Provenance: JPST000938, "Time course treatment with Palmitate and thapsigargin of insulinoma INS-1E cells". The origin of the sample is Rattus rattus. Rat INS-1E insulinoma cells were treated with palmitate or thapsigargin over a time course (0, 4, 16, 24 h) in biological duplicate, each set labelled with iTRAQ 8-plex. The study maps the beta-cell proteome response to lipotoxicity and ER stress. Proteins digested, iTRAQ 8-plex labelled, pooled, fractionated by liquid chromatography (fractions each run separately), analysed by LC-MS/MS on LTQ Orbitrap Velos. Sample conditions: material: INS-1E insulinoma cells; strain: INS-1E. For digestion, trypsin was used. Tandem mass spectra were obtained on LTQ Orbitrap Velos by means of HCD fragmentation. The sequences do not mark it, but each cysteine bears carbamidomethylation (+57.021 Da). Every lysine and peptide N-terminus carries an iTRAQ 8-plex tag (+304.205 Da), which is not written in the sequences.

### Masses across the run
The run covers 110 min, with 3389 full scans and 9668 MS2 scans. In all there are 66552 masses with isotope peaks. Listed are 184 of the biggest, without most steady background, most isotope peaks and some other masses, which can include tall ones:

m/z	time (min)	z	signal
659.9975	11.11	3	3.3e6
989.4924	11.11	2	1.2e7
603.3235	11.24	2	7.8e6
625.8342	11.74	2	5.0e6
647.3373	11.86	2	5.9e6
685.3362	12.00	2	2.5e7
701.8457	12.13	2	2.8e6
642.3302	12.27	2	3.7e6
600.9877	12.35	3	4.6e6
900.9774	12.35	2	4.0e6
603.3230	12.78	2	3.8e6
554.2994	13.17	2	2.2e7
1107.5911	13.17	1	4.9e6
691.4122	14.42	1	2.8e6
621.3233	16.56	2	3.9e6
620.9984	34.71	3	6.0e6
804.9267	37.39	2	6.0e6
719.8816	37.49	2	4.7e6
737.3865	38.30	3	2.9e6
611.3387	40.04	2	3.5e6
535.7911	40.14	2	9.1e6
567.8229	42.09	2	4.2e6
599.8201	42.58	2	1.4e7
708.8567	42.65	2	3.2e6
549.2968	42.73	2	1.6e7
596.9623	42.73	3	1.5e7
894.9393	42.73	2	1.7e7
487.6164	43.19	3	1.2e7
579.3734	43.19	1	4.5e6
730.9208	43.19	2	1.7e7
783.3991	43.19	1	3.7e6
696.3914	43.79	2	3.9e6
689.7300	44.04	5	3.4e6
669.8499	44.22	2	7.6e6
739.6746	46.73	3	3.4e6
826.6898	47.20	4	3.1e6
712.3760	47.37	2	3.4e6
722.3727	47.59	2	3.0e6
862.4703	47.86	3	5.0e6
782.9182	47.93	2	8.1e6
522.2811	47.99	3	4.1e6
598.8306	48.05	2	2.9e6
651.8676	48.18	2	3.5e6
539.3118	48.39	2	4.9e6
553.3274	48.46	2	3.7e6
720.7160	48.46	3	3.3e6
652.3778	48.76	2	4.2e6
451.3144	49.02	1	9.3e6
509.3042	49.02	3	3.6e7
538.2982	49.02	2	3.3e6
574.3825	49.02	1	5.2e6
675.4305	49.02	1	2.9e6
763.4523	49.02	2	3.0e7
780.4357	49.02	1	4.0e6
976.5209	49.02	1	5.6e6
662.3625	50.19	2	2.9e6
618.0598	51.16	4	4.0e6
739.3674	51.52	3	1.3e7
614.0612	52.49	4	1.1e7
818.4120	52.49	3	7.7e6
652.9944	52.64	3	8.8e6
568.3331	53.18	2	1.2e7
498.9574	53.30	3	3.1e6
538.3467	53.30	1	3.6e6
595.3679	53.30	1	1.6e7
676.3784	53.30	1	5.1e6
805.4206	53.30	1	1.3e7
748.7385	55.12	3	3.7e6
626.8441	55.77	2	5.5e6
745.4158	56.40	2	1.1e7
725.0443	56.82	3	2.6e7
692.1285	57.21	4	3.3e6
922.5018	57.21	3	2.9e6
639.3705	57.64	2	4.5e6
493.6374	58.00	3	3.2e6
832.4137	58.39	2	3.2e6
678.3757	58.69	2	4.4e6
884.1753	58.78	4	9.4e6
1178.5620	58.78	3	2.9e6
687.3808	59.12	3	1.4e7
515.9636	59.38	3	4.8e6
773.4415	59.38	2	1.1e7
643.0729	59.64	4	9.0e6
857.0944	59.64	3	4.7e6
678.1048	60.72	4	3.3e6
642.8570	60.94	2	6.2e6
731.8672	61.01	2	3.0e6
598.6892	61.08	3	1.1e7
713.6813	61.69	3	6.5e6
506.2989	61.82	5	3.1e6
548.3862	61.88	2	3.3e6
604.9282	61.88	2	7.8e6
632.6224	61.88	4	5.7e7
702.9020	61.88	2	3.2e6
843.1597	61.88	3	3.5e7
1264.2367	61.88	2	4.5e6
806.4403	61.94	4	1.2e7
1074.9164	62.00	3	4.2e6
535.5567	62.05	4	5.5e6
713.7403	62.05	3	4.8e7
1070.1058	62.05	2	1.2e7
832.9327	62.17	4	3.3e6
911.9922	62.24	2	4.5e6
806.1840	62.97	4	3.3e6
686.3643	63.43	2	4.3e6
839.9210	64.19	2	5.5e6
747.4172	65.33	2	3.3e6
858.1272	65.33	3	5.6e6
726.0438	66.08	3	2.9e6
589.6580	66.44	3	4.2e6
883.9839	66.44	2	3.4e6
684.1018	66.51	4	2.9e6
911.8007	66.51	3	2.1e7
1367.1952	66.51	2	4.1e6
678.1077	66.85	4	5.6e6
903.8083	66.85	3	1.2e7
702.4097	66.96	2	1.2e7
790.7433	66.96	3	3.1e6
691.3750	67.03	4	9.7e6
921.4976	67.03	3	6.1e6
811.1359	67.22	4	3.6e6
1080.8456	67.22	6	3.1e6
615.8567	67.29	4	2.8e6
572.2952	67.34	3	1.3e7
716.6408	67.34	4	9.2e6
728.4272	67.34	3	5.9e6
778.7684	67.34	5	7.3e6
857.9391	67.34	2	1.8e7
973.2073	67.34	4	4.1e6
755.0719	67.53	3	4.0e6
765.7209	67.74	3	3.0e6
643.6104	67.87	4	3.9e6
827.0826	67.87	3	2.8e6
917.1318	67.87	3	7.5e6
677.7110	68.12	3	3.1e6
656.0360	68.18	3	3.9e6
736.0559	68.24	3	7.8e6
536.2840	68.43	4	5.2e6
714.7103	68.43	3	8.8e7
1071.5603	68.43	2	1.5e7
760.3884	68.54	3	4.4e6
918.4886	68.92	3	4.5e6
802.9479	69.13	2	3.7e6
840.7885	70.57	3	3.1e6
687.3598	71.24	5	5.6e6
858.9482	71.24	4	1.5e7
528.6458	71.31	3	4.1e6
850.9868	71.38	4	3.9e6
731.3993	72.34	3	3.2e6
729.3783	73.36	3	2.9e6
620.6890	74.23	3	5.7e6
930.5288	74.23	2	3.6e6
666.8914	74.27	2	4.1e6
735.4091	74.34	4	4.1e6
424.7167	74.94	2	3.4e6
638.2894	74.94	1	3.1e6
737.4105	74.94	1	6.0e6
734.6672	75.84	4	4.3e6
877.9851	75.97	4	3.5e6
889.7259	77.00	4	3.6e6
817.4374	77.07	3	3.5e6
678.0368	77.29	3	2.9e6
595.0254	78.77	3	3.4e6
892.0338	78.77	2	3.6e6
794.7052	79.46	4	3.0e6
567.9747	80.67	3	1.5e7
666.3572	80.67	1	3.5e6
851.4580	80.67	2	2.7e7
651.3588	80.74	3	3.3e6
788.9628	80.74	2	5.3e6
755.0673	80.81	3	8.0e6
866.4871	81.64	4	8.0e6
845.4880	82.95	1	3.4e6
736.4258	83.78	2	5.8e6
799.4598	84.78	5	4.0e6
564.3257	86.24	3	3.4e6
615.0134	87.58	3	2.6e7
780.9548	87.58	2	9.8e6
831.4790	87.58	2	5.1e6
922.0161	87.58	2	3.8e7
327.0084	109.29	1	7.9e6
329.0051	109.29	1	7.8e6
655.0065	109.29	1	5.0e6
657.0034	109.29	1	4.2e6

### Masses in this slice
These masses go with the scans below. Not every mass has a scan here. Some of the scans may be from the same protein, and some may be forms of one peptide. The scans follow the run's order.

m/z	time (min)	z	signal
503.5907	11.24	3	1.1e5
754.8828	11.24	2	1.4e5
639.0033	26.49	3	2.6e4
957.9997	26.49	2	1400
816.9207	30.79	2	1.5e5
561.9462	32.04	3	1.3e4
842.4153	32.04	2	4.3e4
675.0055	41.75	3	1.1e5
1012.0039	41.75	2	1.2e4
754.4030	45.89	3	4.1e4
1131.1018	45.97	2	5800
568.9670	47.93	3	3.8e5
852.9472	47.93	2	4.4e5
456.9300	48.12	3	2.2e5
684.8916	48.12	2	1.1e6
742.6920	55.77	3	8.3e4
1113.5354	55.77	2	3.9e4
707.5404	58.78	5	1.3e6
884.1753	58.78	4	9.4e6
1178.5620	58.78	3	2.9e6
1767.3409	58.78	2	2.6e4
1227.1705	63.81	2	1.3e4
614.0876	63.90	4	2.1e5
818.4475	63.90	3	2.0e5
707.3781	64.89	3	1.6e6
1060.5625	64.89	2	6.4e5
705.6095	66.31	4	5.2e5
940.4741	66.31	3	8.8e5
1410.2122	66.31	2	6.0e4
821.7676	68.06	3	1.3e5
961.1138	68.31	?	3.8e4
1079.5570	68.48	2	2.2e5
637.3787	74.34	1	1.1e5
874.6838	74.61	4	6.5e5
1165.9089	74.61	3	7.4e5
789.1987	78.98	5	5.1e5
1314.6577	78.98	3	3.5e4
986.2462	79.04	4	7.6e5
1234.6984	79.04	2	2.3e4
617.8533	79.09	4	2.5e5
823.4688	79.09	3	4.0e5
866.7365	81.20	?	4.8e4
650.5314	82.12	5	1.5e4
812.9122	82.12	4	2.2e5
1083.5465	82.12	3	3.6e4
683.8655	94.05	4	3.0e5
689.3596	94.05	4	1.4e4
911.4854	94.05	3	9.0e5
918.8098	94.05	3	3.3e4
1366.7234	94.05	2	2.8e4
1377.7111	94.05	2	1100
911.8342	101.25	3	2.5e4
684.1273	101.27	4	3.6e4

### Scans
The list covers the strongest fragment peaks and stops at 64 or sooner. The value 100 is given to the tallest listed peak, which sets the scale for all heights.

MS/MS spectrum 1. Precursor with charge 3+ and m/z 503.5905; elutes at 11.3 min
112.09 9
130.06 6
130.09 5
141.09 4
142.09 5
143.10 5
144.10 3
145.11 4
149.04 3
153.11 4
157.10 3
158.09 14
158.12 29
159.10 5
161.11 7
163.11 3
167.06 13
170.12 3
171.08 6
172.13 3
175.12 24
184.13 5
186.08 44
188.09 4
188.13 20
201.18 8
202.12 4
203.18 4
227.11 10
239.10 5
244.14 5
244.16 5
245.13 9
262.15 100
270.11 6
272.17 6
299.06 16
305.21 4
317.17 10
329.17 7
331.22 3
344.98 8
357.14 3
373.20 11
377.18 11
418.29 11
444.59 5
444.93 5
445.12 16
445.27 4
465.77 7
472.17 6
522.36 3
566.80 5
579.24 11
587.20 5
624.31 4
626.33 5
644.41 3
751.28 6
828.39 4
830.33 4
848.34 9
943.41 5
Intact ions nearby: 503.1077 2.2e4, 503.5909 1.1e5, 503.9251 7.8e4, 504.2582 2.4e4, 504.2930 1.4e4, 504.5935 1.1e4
Ranked matches:
1) ISRPGDSDDSR (confidence 99%)
Explained peaks: y2 = 262.15, y1 = 175.12, y1-NH3 = 158.09, b1 = 418.29, y5 = 579.24, y3 = 377.18, y8 = 848.34, y2-NH3 = 245.13, imm. R-NH3 = 112.09, b6++ = 465.77, internal PGD = 270.11, internal PGDSD = 472.17, y7 = 751.28, y2-H2O = 244.14, internal PGDSDD = 587.20, b8++ = 566.80, b9++ = 624.31, cleaved tag = 305.21, y8-H2O = 830.33, b3++ = 331.22, b3-NH3 = 644.41, internal PGDS = 357.14

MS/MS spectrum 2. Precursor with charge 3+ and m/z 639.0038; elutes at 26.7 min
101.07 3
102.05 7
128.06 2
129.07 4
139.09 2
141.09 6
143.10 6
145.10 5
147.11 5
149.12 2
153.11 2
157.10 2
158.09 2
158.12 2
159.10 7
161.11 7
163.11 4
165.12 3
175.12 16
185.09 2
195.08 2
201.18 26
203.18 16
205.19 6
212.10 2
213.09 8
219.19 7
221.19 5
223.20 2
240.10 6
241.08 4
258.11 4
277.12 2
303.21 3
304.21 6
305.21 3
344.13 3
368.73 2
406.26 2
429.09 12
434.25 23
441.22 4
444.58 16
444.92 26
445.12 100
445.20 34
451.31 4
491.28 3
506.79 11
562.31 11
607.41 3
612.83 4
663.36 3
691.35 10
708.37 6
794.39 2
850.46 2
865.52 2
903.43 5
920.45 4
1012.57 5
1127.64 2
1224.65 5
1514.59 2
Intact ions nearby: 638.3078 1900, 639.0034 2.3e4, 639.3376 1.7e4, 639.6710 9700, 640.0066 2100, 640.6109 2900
Ranked matches:
1) EQEPDFEEKR (confidence 99%)
Explained peaks: b1 = 434.25, y1 = 175.12, b2 = 562.31, y5++ = 506.79, b3 = 691.35, imm. E = 102.05, y2++ = 304.21, y5 = 1012.57, b5 = 903.43, y7 = 1224.65, y7++ = 612.83, y2 = 607.41, a3 = 663.36, imm. Q = 101.07, cleaved tag = 305.21, y1-NH3 = 158.09, y3++ = 368.73, y4 = 865.52, a1 = 406.26

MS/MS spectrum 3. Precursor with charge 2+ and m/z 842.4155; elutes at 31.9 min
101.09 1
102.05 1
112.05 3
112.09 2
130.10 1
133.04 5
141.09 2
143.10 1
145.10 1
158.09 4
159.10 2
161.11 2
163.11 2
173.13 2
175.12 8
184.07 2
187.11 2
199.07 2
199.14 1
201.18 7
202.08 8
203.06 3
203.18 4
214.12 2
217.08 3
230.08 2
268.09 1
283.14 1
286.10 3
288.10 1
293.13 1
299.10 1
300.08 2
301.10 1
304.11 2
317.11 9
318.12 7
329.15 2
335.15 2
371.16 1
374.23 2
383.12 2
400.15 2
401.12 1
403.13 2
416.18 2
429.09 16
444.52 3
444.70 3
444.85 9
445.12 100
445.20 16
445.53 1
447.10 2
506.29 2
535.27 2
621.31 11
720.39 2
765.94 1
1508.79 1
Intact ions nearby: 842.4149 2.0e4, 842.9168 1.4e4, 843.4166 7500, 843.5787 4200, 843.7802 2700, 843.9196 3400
Ranked matches:
1) SNDVVNSESICR (confidence 90%)
Explained peaks: b3 = 621.31, y1 = 175.12, y2-NH3 = 318.12, imm. C(cam) = 133.04, y1-NH3 = 158.09, y4 = 535.27, b4 = 720.39, y2 = 335.15, imm. R-NH3 = 112.09, b2 = 506.29, imm. E = 102.05

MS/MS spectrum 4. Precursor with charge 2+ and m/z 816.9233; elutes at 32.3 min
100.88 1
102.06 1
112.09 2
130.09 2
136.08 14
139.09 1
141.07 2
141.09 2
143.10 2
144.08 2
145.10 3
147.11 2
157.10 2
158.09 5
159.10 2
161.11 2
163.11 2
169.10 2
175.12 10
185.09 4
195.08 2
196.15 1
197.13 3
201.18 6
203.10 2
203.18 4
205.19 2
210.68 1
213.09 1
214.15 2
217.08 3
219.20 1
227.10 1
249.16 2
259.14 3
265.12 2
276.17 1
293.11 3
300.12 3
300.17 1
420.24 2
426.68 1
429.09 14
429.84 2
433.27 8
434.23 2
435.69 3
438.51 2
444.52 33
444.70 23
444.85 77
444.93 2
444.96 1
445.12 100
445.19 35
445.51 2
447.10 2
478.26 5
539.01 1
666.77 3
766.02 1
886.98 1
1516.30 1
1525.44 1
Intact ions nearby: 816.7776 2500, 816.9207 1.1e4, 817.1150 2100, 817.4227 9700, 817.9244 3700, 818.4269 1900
Ranked matches: unknown

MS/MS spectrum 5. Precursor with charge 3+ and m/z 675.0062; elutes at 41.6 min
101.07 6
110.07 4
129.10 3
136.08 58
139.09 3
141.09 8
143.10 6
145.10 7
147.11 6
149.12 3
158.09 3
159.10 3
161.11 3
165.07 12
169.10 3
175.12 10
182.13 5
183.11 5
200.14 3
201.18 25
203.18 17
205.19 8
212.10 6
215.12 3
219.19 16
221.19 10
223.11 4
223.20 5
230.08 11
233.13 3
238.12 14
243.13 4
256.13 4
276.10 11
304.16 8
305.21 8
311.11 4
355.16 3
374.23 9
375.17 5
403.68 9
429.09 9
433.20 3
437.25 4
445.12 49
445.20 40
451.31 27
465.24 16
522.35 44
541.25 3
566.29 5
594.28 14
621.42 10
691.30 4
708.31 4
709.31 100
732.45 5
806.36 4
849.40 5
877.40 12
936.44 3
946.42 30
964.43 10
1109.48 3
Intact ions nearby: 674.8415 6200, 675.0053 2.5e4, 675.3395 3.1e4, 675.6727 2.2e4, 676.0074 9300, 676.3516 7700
Ranked matches:
1) CEDPASYM(ox)QVAK (confidence 99%)
Explained peaks: b3 = 709.31, imm. Y = 136.08, y2 = 522.35, b6-H2O = 946.42, y1 = 451.31, b1 = 465.24, internal PAS-H2O = 238.12, b2 = 594.28, b5 = 877.40, internal M(ox)Q = 276.10, y3 = 621.42, b6 = 964.43, cleaved tag = 305.21, imm. Q = 101.07, y4-NH3 = 732.45, a5 = 849.40, internal M(ox)QV = 375.17, a2 = 566.29, b4 = 806.36, internal YM(ox) = 311.11, a1 = 437.25, b3-H2O = 691.30, internal PAS = 256.13, a6 = 936.44, b7-H2O = 1109.48, internal PA = 169.10

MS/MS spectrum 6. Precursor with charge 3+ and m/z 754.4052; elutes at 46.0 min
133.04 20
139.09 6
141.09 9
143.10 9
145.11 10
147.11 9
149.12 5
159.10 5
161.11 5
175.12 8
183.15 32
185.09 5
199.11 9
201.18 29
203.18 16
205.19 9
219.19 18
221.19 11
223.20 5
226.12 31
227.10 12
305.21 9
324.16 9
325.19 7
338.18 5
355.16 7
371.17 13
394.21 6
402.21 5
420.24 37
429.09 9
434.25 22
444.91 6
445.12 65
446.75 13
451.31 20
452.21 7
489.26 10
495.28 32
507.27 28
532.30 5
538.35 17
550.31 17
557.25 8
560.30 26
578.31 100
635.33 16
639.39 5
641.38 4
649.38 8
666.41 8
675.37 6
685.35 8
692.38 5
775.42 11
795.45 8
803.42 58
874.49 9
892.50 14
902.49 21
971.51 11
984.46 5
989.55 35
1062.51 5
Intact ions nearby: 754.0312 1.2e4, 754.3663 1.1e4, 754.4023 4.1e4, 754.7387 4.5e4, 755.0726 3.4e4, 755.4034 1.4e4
Ranked matches:
1) DSAPQVCPIPPEQSK (confidence 99%)
Explained peaks: b3 = 578.31, b5 = 803.42, b1 = 420.24, y6 = 989.55, y6++ = 495.28, internal PQ = 226.12, b2 = 507.27, b3-H2O = 560.30, b6 = 902.49, imm. C(cam) = 133.04, y1 = 451.31, y2 = 538.35, a3 = 550.31, y5 = 892.50, y5++ = 446.75, internal CPI = 371.17, internal PE = 227.10, a5 = 775.42, b2-H2O = 489.26, cleaved tag = 305.21, y5-H2O = 874.49, internal PPE = 324.16, internal PE-CO = 199.11, y4 = 795.45, y3-NH3 = 649.38, y3 = 666.41, internal PPEQ = 452.21, internal PEQ = 355.16, internal PQV = 325.19, b4 = 675.37, b7 = 1062.51

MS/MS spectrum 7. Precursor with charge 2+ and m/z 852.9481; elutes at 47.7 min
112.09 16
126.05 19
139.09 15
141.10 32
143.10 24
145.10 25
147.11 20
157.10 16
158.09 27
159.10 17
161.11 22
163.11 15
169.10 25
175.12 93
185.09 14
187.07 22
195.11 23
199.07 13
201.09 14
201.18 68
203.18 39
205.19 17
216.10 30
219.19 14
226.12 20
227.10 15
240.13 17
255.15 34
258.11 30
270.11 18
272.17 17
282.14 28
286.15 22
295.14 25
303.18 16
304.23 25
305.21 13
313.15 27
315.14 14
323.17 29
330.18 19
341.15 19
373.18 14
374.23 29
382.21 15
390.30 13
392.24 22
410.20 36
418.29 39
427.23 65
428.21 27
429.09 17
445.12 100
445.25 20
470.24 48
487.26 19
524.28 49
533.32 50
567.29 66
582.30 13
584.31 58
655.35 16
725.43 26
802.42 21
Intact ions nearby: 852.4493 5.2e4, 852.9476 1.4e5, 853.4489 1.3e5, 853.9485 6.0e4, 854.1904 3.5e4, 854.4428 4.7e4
Ranked matches:
1) LDM(ox)GEALAPPSQR (confidence 99%)
Explained peaks: y1 = 175.12, y5-NH3 = 567.29, y5 = 584.31, b2 = 533.32, y4-NH3 = 470.24, b1 = 418.29, internal PPSQ = 410.20, internal GEA = 258.11, internal PPS = 282.14, y1-NH3 = 158.09, internal PSQ = 313.15, internal PSQ-H2O = 295.14, y2-NH3 = 286.15, b5-CH4SO = 802.42, y4 = 487.26, y6 = 655.35, y2 = 303.18, imm. R-NH3 = 112.09, y3-NH3 = 373.18, a1 = 390.30, cleaved tag = 305.21

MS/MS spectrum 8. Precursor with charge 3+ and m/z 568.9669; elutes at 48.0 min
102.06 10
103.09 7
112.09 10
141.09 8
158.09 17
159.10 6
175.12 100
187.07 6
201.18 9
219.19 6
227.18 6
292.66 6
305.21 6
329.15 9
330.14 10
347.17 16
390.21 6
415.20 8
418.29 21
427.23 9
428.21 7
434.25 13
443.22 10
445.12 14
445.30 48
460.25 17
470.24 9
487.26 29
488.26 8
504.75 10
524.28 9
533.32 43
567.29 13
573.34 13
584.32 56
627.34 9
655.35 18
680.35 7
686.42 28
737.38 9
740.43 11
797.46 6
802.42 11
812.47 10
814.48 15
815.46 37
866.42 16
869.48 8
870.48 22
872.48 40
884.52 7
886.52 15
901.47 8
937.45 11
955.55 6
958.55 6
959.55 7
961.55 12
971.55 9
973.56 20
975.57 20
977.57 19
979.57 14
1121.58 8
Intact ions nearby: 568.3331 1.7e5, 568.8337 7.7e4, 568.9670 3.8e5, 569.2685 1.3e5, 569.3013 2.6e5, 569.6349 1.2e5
The same neutral mass as scan 7, at another charge and at about the same time. Shared peaks include that scan's b1, b2, y1, y4, y5 and y6.
Ranked matches:
1) LDM(ox)GEALAPPSQR (confidence 99%)
Explained peaks: y1 = 175.12, y5 = 584.32, b2 = 533.32, y4 = 487.26, b1 = 418.29, y6 = 655.35, y1-NH3 = 158.09, b5 = 866.42, y5-NH3 = 567.29, b6 = 937.45, b5-CH4SO = 802.42, imm. E = 102.06, imm. R-NH3 = 112.09, b4 = 737.38, y4-NH3 = 470.24, b8 = 1121.58, b3 = 680.35, y5++ = 292.66, y3 = 390.21, cleaved tag = 305.21

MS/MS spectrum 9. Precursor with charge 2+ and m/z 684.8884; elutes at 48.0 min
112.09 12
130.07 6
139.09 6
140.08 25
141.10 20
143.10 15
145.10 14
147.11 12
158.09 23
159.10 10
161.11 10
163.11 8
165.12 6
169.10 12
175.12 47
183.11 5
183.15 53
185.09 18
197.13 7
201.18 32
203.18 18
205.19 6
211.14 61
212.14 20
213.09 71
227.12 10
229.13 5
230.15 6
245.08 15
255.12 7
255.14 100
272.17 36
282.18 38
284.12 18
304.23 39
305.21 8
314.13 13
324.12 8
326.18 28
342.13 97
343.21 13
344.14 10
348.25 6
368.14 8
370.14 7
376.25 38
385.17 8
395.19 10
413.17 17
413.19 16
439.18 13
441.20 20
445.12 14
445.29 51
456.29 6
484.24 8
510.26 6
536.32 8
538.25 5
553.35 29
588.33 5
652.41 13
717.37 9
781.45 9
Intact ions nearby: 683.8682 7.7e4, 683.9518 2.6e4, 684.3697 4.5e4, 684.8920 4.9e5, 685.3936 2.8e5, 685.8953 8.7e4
Ranked matches:
1) APDEVPLAPR (confidence 90%)
Explained peaks: y2-NH3 = 255.14, internal PDE = 342.13, y1 = 175.12, b1 = 376.25, internal PLA = 282.18, y2 = 272.17, y5 = 553.35, y3-NH3 = 326.18, y1-NH3 = 158.09, internal PDEV = 441.20, y6 = 652.41, y3 = 343.21, imm. R-NH3 = 112.09, internal DEV = 344.14, y7 = 781.45, b4 = 717.37, internal PDE-H2O = 324.12, y5-NH3 = 536.32, cleaved tag = 305.21, y4 = 456.29, a1 = 348.25, internal PDEVP = 538.25, b3 = 588.33

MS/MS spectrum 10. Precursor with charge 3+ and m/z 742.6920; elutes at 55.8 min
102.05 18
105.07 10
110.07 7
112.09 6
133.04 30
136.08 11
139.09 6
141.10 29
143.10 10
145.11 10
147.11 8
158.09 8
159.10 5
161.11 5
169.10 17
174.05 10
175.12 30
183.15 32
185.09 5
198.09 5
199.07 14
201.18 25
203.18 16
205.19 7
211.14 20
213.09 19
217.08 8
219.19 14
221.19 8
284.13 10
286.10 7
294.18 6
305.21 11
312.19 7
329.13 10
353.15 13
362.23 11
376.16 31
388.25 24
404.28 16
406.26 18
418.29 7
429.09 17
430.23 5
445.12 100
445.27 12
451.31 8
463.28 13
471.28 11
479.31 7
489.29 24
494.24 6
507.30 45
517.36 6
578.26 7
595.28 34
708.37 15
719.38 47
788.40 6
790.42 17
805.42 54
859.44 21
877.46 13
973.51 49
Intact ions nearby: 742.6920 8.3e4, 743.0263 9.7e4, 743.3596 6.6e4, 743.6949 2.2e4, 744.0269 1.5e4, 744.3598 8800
Ranked matches:
1) TTPDASESCPAPLTTW(diox)R (confidence 90%)
Explained peaks: y6 = 805.42, y8 = 973.51, b4 = 719.38, b2 = 507.30, y4 = 595.28, internal PL-CO = 183.15, y2-NH3 = 376.16, y1 = 175.12, imm. C(cam) = 133.04, internal PA-CO = 141.10, b2-H2O = 489.29, b6-H2O = 859.44, internal PL = 211.14, internal PD = 213.09, imm. E = 102.05, b1 = 406.26, internal PA = 169.10, b5 = 790.42, y5 = 708.37, internal SE-H2O = 199.07, b6 = 877.46, cleaved tag = 305.21, internal PDA = 284.13, internal CPA = 329.13, internal SE = 217.08, y1-NH3 = 158.09, y4-NH3 = 578.26, internal PLT = 312.19, a2 = 479.31, y6-NH3 = 788.40, imm. R-NH3 = 112.09, y3 = 494.24, internal PLT-H2O = 294.18, internal PD-CO = 185.09, y7-NH3++ = 430.23

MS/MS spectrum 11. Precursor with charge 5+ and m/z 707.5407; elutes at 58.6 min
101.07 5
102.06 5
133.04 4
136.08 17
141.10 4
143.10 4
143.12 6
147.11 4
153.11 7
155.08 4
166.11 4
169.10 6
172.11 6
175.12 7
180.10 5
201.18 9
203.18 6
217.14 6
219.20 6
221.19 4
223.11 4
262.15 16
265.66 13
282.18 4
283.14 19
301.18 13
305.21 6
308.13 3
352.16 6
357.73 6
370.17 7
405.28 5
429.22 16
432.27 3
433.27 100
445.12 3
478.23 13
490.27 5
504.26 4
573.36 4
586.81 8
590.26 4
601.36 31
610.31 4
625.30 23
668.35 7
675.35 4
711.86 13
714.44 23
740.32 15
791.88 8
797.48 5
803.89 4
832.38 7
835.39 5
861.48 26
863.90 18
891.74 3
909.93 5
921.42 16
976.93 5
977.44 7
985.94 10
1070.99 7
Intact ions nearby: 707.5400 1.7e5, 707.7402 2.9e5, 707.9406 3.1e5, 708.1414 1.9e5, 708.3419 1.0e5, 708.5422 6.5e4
Ranked matches:
1) QPAIM(ox)PGQSYGLEDGSCSYKDFSESR (confidence 99%)
Explained peaks: b1 = 433.27, b3 = 601.36, b5 = 861.48, b4 = 714.44, y5 = 625.30, internal PGQ = 283.14, y12++ = 863.90, imm. Y = 136.08, y2 = 262.15, internal PAIM(ox) = 429.22, y13++ = 921.42, y6 = 740.32, y9++ = 711.86, y4 = 478.23, y14++ = 985.94, y7++ = 586.81, y10++ = 791.88, internal PGQS = 370.17, y8++ = 668.35, y14-H2O++ 13C = 977.44, y1 = 175.12, y16++ = 1070.99, internal PA = 169.10, cleaved tag = 305.21, b5-CH4SO = 797.48, imm. E = 102.06, y14-H2O++ = 976.93, imm. Q = 101.07, y11++ = 835.39, a1 = 405.28, internal PAI = 282.18, internal PA-CO = 141.10, internal PG = 155.08, imm. C(cam) = 133.04, a3 = 573.36, internal PGQSYG = 590.26, internal SYG = 308.13, y21+++ = 891.74

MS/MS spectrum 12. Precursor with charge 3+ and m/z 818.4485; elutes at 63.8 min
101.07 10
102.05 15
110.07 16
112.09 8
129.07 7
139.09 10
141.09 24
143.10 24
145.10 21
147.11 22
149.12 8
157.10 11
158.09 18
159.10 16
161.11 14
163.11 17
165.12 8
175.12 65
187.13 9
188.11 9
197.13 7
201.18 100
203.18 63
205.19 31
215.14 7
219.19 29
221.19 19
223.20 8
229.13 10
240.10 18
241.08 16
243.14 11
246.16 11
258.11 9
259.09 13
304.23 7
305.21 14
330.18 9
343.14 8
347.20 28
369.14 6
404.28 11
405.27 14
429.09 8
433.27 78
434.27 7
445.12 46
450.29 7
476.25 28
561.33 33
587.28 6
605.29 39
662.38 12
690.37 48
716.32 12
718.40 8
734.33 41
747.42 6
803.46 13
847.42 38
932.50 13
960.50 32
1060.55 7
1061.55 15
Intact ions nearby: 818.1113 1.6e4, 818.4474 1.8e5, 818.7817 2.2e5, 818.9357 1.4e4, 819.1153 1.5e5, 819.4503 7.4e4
Ranked matches:
1) QQEIEEKLIEEETAR (confidence 99%)
Explained peaks: b1 = 433.27, y1 = 175.12, b3 = 690.37, y6 = 734.33, y5 = 605.29, y7 = 847.42, b2 = 561.33, y8 = 960.50, y4 = 476.25, y3 = 347.20, y1-NH3 = 158.09, internal QE-H2O = 240.10, internal EE-H2O = 241.08, imm. E = 102.05, b6 = 1061.55, cleaved tag = 305.21, a1 = 405.27, internal EE = 259.09, b4 = 803.46, b5 = 932.50, a3 = 662.38, y6-H2O = 716.32, y2 = 246.16, internal EI = 243.14, y2-NH3 = 229.13, imm. Q = 101.07, internal QE = 258.11, y3-NH3 = 330.18, imm. R-NH3 = 112.09, b1 13C = 434.27, internal EI-CO = 215.14, y5-H2O = 587.28, b7++ = 747.42

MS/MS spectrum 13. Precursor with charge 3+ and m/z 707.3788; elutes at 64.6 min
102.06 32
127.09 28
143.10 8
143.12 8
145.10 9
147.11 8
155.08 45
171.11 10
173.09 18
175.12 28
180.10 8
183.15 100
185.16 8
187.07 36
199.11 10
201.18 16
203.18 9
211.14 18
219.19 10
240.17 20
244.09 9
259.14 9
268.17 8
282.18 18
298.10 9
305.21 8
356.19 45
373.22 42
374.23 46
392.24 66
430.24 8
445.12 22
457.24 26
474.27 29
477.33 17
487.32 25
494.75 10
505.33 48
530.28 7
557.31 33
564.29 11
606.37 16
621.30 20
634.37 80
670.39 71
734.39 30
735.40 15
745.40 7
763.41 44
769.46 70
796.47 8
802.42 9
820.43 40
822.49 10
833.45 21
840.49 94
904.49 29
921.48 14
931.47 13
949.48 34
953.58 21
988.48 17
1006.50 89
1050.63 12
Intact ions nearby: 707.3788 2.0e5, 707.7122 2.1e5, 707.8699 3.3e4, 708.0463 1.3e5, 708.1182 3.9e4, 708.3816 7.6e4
Ranked matches:
1) SLEEGEGPIAVIM(ox)TPTR (confidence 99%)
Explained peaks: internal PI-CO = 183.15, y8-CH4SO = 840.49, b7 = 1006.50, b3 = 634.37, y6-CH4SO = 670.39, y7-CH4SO = 769.46, b1 = 392.24, b2 = 505.33, internal GP = 155.08, y3-NH3 = 356.19, b4 = 763.41, y3 = 373.22, b5 = 820.43, internal EG = 187.07, b6 = 949.48, y5-CH4SO = 557.31, imm. E = 102.06, y6 = 734.39, y4 = 474.27, y8 = 904.49, internal GP-CO = 127.09, y1 = 175.12, y4-NH3 = 457.24, b2-H2O = 487.32, y7 = 833.45, y9-CH4SO = 953.58, y5 = 621.30, internal PI = 211.14, internal PIA = 282.18, a2 = 477.33, b7-H2O = 988.48, a3 = 606.37, y6 13C = 735.40, a6 = 921.48, b6-H2O = 931.47, y10-CH4SO = 1050.63, internal TP = 199.11, internal AV = 171.11, b5-H2O = 802.42, y2-NH3 = 259.14, internal GEG = 244.09, internal AV-CO = 143.12, internal GPI = 268.17, cleaved tag = 305.21, b4-H2O = 745.40

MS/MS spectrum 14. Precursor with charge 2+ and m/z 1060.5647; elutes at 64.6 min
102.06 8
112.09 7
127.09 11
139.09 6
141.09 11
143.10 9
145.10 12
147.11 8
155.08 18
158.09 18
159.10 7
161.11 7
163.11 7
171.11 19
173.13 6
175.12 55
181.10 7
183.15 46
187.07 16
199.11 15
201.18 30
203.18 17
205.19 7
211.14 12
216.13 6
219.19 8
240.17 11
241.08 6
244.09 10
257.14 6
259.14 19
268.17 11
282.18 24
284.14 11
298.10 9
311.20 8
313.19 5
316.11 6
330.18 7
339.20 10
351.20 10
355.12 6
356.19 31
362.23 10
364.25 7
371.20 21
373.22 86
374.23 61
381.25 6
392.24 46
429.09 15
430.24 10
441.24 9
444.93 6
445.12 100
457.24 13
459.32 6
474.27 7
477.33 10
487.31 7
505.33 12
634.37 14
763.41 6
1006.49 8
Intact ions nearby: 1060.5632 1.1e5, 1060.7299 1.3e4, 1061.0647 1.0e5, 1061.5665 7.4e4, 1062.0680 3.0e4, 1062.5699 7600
Same neutral mass as scan 13, at another charge and at about the same time. Recurring here: that scan's b1, b2, b3, b4, b7, y1, y3 and y4.
Ranked matches:
1) SLEEGEGPIAVIM(ox)TPTR (confidence 99%)
Explained peaks: y3 = 373.22, y1 = 175.12, b1 = 392.24, y3-NH3 = 356.19, internal PIA = 282.18, y2-NH3 = 259.14, y1-NH3 = 158.09, b3 = 634.37, y4-NH3 = 457.24, b2 = 505.33, internal GPI = 268.17, internal GEG = 244.09, a2 = 477.33, internal GPIA = 339.20, internal EEG-H2O = 298.10, b7 = 1006.49, imm. E = 102.06, a1 = 364.25, b2-H2O = 487.31, imm. R-NH3 = 112.09, y4 = 474.27, internal PIAV = 381.25, b4 = 763.41, internal EEG = 316.11

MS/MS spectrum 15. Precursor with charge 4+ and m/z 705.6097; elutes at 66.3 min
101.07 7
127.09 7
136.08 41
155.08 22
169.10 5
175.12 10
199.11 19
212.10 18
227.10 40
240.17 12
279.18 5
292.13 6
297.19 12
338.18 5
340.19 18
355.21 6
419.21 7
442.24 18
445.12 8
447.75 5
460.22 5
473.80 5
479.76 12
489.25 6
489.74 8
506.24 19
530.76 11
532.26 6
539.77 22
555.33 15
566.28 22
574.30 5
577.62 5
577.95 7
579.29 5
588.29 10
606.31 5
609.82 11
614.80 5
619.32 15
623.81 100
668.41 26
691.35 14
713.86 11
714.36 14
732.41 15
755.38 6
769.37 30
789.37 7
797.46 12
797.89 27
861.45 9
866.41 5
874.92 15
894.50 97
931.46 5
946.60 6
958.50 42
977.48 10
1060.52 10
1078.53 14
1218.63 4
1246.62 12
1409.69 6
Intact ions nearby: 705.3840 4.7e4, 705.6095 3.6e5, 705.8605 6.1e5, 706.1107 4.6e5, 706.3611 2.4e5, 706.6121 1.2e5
Ranked matches:
1) EREEETPAYQGPGIPELLSPM(ox)R (confidence 99%)
Explained peaks: b8++ = 623.81, y8-CH4SO = 894.50, y8 = 958.50, imm. Y = 136.08, internal PE = 227.10, b10++ = 769.37, b11++ = 797.89, y6-CH4SO = 668.41, internal GP = 155.08, b6++ = 539.77, internal TP = 199.11, y4 = 506.24, internal GPG = 212.10, y4-CH4SO = 442.24, internal IPE = 340.19, y6 = 732.41, b13++ = 874.92, y5-CH4SO = 555.33, y5 = 619.32, b6 = 1078.53, b8 = 1246.62, y8++ = 479.76, y7-CH4SO = 797.46, b6-H2O++ = 530.76, b6-H2O = 1060.52, b7++ = 588.29, b5 = 977.48, y1 = 175.12, y7 = 861.45, imm. Q = 101.07, internal GP-CO = 127.09, b11-NH3++ = 789.37, y3 = 419.21, b5++ = 489.25, y3-CH4SO = 355.21, b9 = 1409.69, internal YQ = 292.13, b13-NH3++ = 866.41, b8-H2O++ = 614.80, b7-H2O++ = 579.29, internal PA = 169.10, internal PAYQ = 460.22, y8-CH4SO++ = 447.75, b14++ = 931.46, a8 = 1218.63

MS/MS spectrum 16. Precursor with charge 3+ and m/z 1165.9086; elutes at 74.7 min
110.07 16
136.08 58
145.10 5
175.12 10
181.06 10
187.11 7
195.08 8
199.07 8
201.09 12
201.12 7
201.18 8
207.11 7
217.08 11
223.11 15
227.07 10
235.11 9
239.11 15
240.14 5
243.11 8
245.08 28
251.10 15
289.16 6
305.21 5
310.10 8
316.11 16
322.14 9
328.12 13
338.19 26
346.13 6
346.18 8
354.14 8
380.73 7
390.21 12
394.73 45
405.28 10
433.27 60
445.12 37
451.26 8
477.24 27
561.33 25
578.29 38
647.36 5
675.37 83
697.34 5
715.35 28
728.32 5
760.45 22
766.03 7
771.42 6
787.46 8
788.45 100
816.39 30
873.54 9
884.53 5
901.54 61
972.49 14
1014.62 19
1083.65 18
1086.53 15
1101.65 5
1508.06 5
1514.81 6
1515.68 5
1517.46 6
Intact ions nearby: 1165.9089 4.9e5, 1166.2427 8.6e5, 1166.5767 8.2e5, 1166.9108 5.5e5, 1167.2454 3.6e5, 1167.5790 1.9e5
Ranked matches:
1) QQNLILSYAEDETDVEGTVNGVTHTSTGGR (confidence 99%)
Explained peaks: b4 = 788.45, b3 = 675.37, b5 = 901.54, b1 = 433.27, imm. Y = 136.08, y6 = 578.29, y8 = 816.39, y7 = 715.35, internal ED = 245.08, y5 = 477.24, b2 = 561.33, a4 = 760.45, b6 = 1014.62, b7-H2O = 1083.65, imm. H = 110.07, internal AED = 316.11, internal SY-CO = 223.11, internal TH = 239.11, internal SY = 251.10, y11 = 1086.53, y10 = 972.49, internal DET-H2O = 328.12, y4 = 390.21, internal AE = 201.09, internal TD = 217.08, internal ED-H2O = 227.07, a1 = 405.28, y1 = 175.12, a5 = 873.54, internal YA = 235.11, internal SYA = 322.14, internal QN = 243.11, internal TD-H2O = 199.07, internal YA-CO = 207.11, internal LS = 201.12, internal DET = 346.13, y3 = 289.16, b4-NH3 = 771.42, a3 = 647.36, b5-NH3 = 884.53, y7-H2O = 697.34, cleaved tag = 305.21, b7 = 1101.65

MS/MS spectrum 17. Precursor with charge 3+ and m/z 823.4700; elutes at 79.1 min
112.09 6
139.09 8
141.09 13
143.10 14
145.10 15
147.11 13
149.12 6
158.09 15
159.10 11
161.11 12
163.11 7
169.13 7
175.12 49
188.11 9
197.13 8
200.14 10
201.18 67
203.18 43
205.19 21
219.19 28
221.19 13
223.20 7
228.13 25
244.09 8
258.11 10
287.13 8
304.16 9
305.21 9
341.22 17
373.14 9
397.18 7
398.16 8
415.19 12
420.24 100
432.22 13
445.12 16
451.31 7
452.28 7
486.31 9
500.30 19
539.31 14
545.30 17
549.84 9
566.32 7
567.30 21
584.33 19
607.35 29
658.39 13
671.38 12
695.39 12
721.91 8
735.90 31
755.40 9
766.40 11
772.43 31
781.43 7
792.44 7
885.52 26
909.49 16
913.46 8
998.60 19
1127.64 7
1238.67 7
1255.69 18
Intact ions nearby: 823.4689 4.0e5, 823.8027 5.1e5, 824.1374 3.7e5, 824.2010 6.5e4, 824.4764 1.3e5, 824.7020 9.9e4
Ranked matches:
1) DFKVDQEIINIIQER (confidence 99%)
Explained peaks: b1 = 420.24, y1 = 175.12, y6 = 772.43, b7++ = 735.90, b5++ = 607.35, y7 = 885.52, internal IN = 228.13, b2 = 567.30, y8 = 998.60, b3++ = 500.30, y10 = 1255.69, y4 = 545.30, internal IIN = 341.22, y1-NH3 = 158.09, a2 = 539.31, y5 = 658.39, y3 = 432.22, b6++ = 671.38, y3-NH3 = 415.19, internal QE = 258.11, internal IN-CO = 200.14, internal DQE = 373.14, cleaved tag = 305.21, b4++ = 549.84, y6-NH3 = 755.40, y2 = 304.16, y2-NH3 = 287.13, internal DQ = 244.09, y9 = 1127.64, b8++ = 792.44, y10-NH3 = 1238.67, imm. R-NH3 = 112.09

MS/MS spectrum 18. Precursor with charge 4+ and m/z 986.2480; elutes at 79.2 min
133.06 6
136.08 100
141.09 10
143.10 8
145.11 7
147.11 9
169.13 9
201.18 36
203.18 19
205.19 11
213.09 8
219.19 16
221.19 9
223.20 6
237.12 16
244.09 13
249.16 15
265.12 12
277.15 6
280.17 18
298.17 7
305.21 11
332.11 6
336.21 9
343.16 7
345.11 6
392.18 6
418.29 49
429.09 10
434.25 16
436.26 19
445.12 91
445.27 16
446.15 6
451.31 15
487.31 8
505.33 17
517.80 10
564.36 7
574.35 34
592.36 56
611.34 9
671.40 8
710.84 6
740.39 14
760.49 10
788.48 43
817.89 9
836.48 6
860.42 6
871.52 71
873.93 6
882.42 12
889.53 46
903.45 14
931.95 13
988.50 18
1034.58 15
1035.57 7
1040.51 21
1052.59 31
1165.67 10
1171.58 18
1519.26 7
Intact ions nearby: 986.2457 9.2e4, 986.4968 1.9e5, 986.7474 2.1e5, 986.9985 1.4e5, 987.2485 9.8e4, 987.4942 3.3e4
Ranked matches:
1) LSSPVTYIDQTDDNIIVETLNHEHYECK (confidence 99%)
Explained peaks: imm. Y = 136.08, b6-H2O = 871.52, b3 = 592.36, b1 = 418.29, b6 = 889.53, b5 = 788.48, b3-H2O = 574.35, b7 = 1052.59, y5 = 1040.51, internal PVT-H2O = 280.17, y13++ = 988.50, b2 = 505.33, internal TY-CO = 237.12, b7-H2O = 1034.58, y1 = 451.31, internal YI-CO = 249.16, y3 = 740.39, y4 = 903.45, y12++ = 931.95, internal DQ = 244.09, internal TY = 265.12, y11++ = 882.42, cleaved tag = 305.21, a5 = 760.49, b8 = 1165.67, y2 = 611.34, y10++ = 817.89, b2-H2O = 487.31, b4-H2O = 671.40, internal DNI = 343.16, a3 = 564.36, b7-H2O 13C = 1035.57, internal PVT = 298.17, internal DDN = 345.11, internal TDDN = 446.15, y8++ = 710.84, internal YID = 392.18, internal TDD = 332.11, internal YI = 277.15

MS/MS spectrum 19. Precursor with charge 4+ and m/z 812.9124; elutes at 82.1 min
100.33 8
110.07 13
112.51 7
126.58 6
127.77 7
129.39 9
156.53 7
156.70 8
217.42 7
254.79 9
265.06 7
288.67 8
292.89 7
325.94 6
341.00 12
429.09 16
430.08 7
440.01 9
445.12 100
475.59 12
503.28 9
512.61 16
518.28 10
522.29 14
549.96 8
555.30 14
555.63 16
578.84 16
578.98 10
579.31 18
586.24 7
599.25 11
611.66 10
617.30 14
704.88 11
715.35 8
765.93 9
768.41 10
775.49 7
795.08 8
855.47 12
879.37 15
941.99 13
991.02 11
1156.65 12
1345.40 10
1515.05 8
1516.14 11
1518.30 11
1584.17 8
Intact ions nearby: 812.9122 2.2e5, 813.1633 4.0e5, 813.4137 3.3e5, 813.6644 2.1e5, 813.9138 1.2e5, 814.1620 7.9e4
Ranked matches:
1) RDPQELLHNQQAFVIEFFDEDTPR (confidence 90%)
Explained peaks: b12+++ 13C = 579.31, b11+++ 13C = 555.63, b10+++ = 512.61, b7++ = 578.84, y7 = 879.37, b6++ = 522.29, y5 = 617.30, b11+++ = 555.30, imm. H = 110.07, b7 = 1156.65, b14++ = 991.02, b12+++ = 578.98, b10++ = 768.41, b2++ = 288.67

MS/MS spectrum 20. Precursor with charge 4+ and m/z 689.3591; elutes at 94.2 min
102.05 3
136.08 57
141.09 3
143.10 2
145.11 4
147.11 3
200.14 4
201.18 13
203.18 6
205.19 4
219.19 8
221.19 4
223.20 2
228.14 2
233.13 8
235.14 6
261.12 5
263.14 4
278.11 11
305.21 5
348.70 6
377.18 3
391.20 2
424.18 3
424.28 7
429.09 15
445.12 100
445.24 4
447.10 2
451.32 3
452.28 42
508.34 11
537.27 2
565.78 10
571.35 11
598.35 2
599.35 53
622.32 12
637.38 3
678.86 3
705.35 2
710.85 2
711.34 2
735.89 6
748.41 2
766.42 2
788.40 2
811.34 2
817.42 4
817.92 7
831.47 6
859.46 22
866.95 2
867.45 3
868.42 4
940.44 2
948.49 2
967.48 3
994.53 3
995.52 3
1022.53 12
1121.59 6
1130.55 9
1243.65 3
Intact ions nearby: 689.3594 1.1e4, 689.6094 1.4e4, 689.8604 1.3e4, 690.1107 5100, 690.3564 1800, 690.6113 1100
Ranked matches:
1) FFPYYVYNIIGGLDEEGK with a sodium ion in place of a proton (+21.982 Da) (unlocalised) (confidence 90%)
Explained peaks: imm. Y = 136.08, b2 = 599.35, b1 = 452.28, b4 = 859.46, b5 = 1022.53, y9++ = 622.32, y2 = 508.34, a2 = 571.35, internal YN = 278.11, y8++ = 565.78, y8 = 1130.55, internal PY-CO = 233.13, y12++ 13C = 817.92, a1 = 424.28, internal YV-CO = 235.14, y11++ = 735.89, a4 = 831.47, b6 = 1121.59, internal PY = 261.12, cleaved tag = 305.21, y12++ = 817.42, internal NI-CO = 200.14, internal YV = 263.14, y9 = 1243.65, y1 = 451.32, a5 = 994.53, a5 13C = 995.52, internal PYY = 424.18, y13++ 13C = 867.45, y10++ = 678.86, internal VYN = 377.18, imm. E = 102.05, y3 = 637.38, internal YNI = 391.20, y13++ = 866.95, y4 = 766.42, y4-H2O = 748.41, y14++ = 948.49, y7++ = 537.27, internal NI = 228.14

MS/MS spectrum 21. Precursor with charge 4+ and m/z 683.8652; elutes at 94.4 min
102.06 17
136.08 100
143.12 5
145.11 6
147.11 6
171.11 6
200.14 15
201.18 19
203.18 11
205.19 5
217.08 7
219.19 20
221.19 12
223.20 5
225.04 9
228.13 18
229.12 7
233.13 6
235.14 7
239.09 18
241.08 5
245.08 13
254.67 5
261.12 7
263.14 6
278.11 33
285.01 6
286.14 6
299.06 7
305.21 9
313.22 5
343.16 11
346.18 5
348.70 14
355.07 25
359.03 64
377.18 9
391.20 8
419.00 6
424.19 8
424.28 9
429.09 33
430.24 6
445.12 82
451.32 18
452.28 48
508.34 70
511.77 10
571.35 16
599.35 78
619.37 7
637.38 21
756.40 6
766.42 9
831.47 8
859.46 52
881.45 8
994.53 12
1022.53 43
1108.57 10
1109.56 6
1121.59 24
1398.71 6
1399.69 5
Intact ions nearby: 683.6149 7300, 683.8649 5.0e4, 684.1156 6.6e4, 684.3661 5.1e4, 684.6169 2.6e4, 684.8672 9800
Compared with scan 20, this peptide measures about 21.98 Da lighter. Shared peaks include that scan's b2, b4, b5, b6, y1, y2, y3 and y4. Shifted by that mass: that scan's y8 to 1108.57.
Ranked matches:
1) FFPYYVYNIIGGLDEEGK (confidence 99%)
Explained peaks: imm. Y = 136.08, b2 = 599.35, y2 = 508.34, b4 = 859.46, b1 = 452.28, b5 = 1022.53, internal YN = 278.11, b6 = 1121.59, y3 = 637.38, y1 = 451.32, internal NI = 228.13, imm. E = 102.06, a2 = 571.35, internal NI-CO = 200.14, internal DE = 245.08, y6 = 994.53, internal GGLD = 343.16, y8 = 1108.57, internal VYN = 377.18, a1 = 424.28, y4 = 766.42, cleaved tag = 305.21, internal YNI = 391.20, y5 = 881.45, a4 = 831.47, internal PYY = 424.19, internal DE-CO = 217.08, internal YV-CO = 235.14, internal LD = 229.12, y3-H2O = 619.37, internal PY = 261.12, internal IG = 171.11, internal PY-CO = 233.13, internal YV = 263.14, internal GLD = 286.14, y8 13C = 1109.56, b8 = 1398.71, b8 13C = 1399.69, internal IG-CO = 143.12, y2++ = 254.67

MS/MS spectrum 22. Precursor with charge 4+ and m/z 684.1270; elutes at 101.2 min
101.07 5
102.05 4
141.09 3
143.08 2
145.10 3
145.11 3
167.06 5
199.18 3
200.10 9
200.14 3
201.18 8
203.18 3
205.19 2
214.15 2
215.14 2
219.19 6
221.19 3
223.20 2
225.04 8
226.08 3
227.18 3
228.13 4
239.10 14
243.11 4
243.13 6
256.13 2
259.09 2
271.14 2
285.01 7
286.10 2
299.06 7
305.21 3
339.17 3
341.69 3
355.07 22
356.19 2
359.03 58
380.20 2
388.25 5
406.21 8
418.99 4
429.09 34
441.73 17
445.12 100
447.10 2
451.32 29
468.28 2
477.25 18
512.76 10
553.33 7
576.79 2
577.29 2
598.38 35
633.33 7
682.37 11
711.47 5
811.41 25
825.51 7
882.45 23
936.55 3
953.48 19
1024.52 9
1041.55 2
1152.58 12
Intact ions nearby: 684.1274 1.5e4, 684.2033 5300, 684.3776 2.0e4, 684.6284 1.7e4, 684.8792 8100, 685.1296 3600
Ranked matches:
1) TFEEAAAQLLESSVQNLFK (confidence 99%)
Explained peaks: y2 = 598.38, y1 = 451.32, b4 = 811.41, b5 = 882.45, b6 = 953.48, b8 = 1152.58, b3 = 682.37, b7 = 1024.52, y4 = 825.51, b2 = 553.33, imm. Q = 101.07, y3 = 711.47, imm. E = 102.05, cleaved tag = 305.21, y5-NH3 = 936.55, internal QNL = 356.19, internal AAQ = 271.14

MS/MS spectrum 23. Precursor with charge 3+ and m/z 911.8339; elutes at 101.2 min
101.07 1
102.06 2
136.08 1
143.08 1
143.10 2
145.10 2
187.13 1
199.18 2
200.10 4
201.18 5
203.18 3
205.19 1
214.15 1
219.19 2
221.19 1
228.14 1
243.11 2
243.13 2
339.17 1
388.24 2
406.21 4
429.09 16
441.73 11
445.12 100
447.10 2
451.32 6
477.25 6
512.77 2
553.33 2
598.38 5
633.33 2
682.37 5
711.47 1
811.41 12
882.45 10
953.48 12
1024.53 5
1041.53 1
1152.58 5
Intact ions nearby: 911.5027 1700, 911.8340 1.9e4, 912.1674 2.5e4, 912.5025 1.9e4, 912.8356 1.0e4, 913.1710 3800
The same neutral mass as scan 22, at another charge and at about the same time. Recurring here: scan 22's b4, b5, b6, b7, b8, y1, y2 and y3.
Ranked matches:
1) TFEEAAAQLLESSVQNLFK (confidence 99%)
Explained peaks: b6 = 953.48, b4 = 811.41, b5 = 882.45, y1 = 451.32, b7 = 1024.53, b8 = 1152.58, b3 = 682.37, y2 = 598.38, b2 = 553.33, imm. E = 102.06, y3 = 711.47, imm. Q = 101.07

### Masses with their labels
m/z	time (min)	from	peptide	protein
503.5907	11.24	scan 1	ISRPGDSDDSR	Hnrnpl
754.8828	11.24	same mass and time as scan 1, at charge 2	ISRPGDSDDSR	Hnrnpl
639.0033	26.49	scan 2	EQEPDFEEKR	Zc3h18
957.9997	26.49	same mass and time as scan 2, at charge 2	EQEPDFEEKR	Zc3h18
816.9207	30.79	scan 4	unknown	-
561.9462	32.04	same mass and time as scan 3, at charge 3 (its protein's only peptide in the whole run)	SNDVVNSESICR	Wdhd1 (rests on one peptide)
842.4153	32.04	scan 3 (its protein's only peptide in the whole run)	SNDVVNSESICR	Wdhd1 (rests on one peptide)
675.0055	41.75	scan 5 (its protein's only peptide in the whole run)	CEDPASYM(ox)QVAK	Slc30a1 (rests on one peptide)
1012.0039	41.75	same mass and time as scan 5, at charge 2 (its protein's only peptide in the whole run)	CEDPASYM(ox)QVAK	Slc30a1 (rests on one peptide)
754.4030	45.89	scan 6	DSAPQVCPIPPEQSK	Cdc42bpb
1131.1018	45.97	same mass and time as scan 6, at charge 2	DSAPQVCPIPPEQSK	Cdc42bpb
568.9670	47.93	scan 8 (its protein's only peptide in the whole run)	LDM(ox)GEALAPPSQR	Pelp1 (rests on one peptide)
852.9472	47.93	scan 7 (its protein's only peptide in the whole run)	LDM(ox)GEALAPPSQR	Pelp1 (rests on one peptide)
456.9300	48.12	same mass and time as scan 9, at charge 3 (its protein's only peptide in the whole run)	APDEVPLAPR	Slc35b2 (rests on one peptide)
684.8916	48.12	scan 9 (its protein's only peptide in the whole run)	APDEVPLAPR	Slc35b2 (rests on one peptide)
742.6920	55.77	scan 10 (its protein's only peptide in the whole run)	TTPDASESCPAPLTTW(diox)R	Camsap1 (rests on one peptide)
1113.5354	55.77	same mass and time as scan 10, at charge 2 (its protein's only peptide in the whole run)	TTPDASESCPAPLTTW(diox)R	Camsap1 (rests on one peptide)
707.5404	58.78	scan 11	QPAIM(ox)PGQSYGLEDGSCSYKDFSESR	Hnrnpl
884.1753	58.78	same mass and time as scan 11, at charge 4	QPAIM(ox)PGQSYGLEDGSCSYKDFSESR	Hnrnpl
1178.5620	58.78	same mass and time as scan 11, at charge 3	QPAIM(ox)PGQSYGLEDGSCSYKDFSESR	Hnrnpl
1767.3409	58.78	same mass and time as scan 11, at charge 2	QPAIM(ox)PGQSYGLEDGSCSYKDFSESR	Hnrnpl
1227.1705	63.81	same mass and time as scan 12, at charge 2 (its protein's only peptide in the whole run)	QQEIEEKLIEEETAR	Arglu1 (rests on one peptide)
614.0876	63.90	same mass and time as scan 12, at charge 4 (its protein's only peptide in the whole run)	QQEIEEKLIEEETAR	Arglu1 (rests on one peptide)
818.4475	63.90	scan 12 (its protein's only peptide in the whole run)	QQEIEEKLIEEETAR	Arglu1 (rests on one peptide)
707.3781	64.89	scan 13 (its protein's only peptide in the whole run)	SLEEGEGPIAVIM(ox)TPTR	Ddx46 (rests on one peptide)
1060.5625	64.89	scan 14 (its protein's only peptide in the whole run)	SLEEGEGPIAVIM(ox)TPTR	Ddx46 (rests on one peptide)
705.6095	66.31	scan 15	EREEETPAYQGPGIPELLSPM(ox)R	Os9
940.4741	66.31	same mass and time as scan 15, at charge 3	EREEETPAYQGPGIPELLSPM(ox)R	Os9
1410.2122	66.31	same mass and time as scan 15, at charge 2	EREEETPAYQGPGIPELLSPM(ox)R	Os9
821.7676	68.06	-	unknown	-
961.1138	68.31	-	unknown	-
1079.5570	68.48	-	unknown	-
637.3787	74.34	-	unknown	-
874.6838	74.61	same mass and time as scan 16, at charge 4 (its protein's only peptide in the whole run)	QQNLILSYAEDETDVEGTVNGVTHTSTGGR	Dnaja3 (rests on one peptide)
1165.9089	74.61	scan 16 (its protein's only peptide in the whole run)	QQNLILSYAEDETDVEGTVNGVTHTSTGGR	Dnaja3 (rests on one peptide)
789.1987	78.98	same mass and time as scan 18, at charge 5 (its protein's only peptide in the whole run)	LSSPVTYIDQTDDNIIVETLNHEHYECK	Maoa (rests on one peptide)
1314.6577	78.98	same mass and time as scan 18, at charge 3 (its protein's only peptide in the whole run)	LSSPVTYIDQTDDNIIVETLNHEHYECK	Maoa (rests on one peptide)
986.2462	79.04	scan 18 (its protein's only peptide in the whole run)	LSSPVTYIDQTDDNIIVETLNHEHYECK	Maoa (rests on one peptide)
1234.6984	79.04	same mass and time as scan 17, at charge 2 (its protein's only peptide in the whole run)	DFKVDQEIINIIQER	Ndufb10 (rests on one peptide)
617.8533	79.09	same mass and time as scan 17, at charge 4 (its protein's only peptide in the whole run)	DFKVDQEIINIIQER	Ndufb10 (rests on one peptide)
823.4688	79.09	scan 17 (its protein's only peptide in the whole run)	DFKVDQEIINIIQER	Ndufb10 (rests on one peptide)
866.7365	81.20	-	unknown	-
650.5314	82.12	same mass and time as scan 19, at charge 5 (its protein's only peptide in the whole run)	RDPQELLHNQQAFVIEFFDEDTPR	Cep170b (rests on one peptide)
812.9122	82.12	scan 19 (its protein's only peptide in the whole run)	RDPQELLHNQQAFVIEFFDEDTPR	Cep170b (rests on one peptide)
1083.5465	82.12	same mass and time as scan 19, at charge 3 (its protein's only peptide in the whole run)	RDPQELLHNQQAFVIEFFDEDTPR	Cep170b (rests on one peptide)
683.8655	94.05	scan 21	FFPYYVYNIIGGLDEEGK	a variant or close relative of Psmb1
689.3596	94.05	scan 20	FFPYYVYNIIGGLDEEGK + a sodium ion in place of a proton (+21.982 Da) (site open)	a variant or close relative of Psmb1
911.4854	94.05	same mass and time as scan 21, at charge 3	FFPYYVYNIIGGLDEEGK	a variant or close relative of Psmb1
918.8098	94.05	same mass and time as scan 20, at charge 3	FFPYYVYNIIGGLDEEGK with a sodium ion in place of a proton (+21.982 Da); the site is not settled	a variant or close relative of Psmb1
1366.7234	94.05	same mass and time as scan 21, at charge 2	FFPYYVYNIIGGLDEEGK	a variant or close relative of Psmb1
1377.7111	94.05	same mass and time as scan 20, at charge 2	FFPYYVYNIIGGLDEEGK, carrying a sodium ion in place of a proton (+21.982 Da) at an undetermined site	a variant or close relative of Psmb1
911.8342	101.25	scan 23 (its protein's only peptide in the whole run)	TFEEAAAQLLESSVQNLFK	Gtf3c4 (rests on one peptide)
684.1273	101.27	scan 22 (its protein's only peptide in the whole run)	TFEEAAAQLLESSVQNLFK	Gtf3c4 (rests on one peptide)

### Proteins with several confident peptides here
- Scans 1 and 11: 2 peptides of Heterogeneous nuclear ribonucleoprotein L (Hnrnpl, F1LQ48, Rattus norvegicus). These scans cover residues 176-186 and 490-515 of its 623 residues.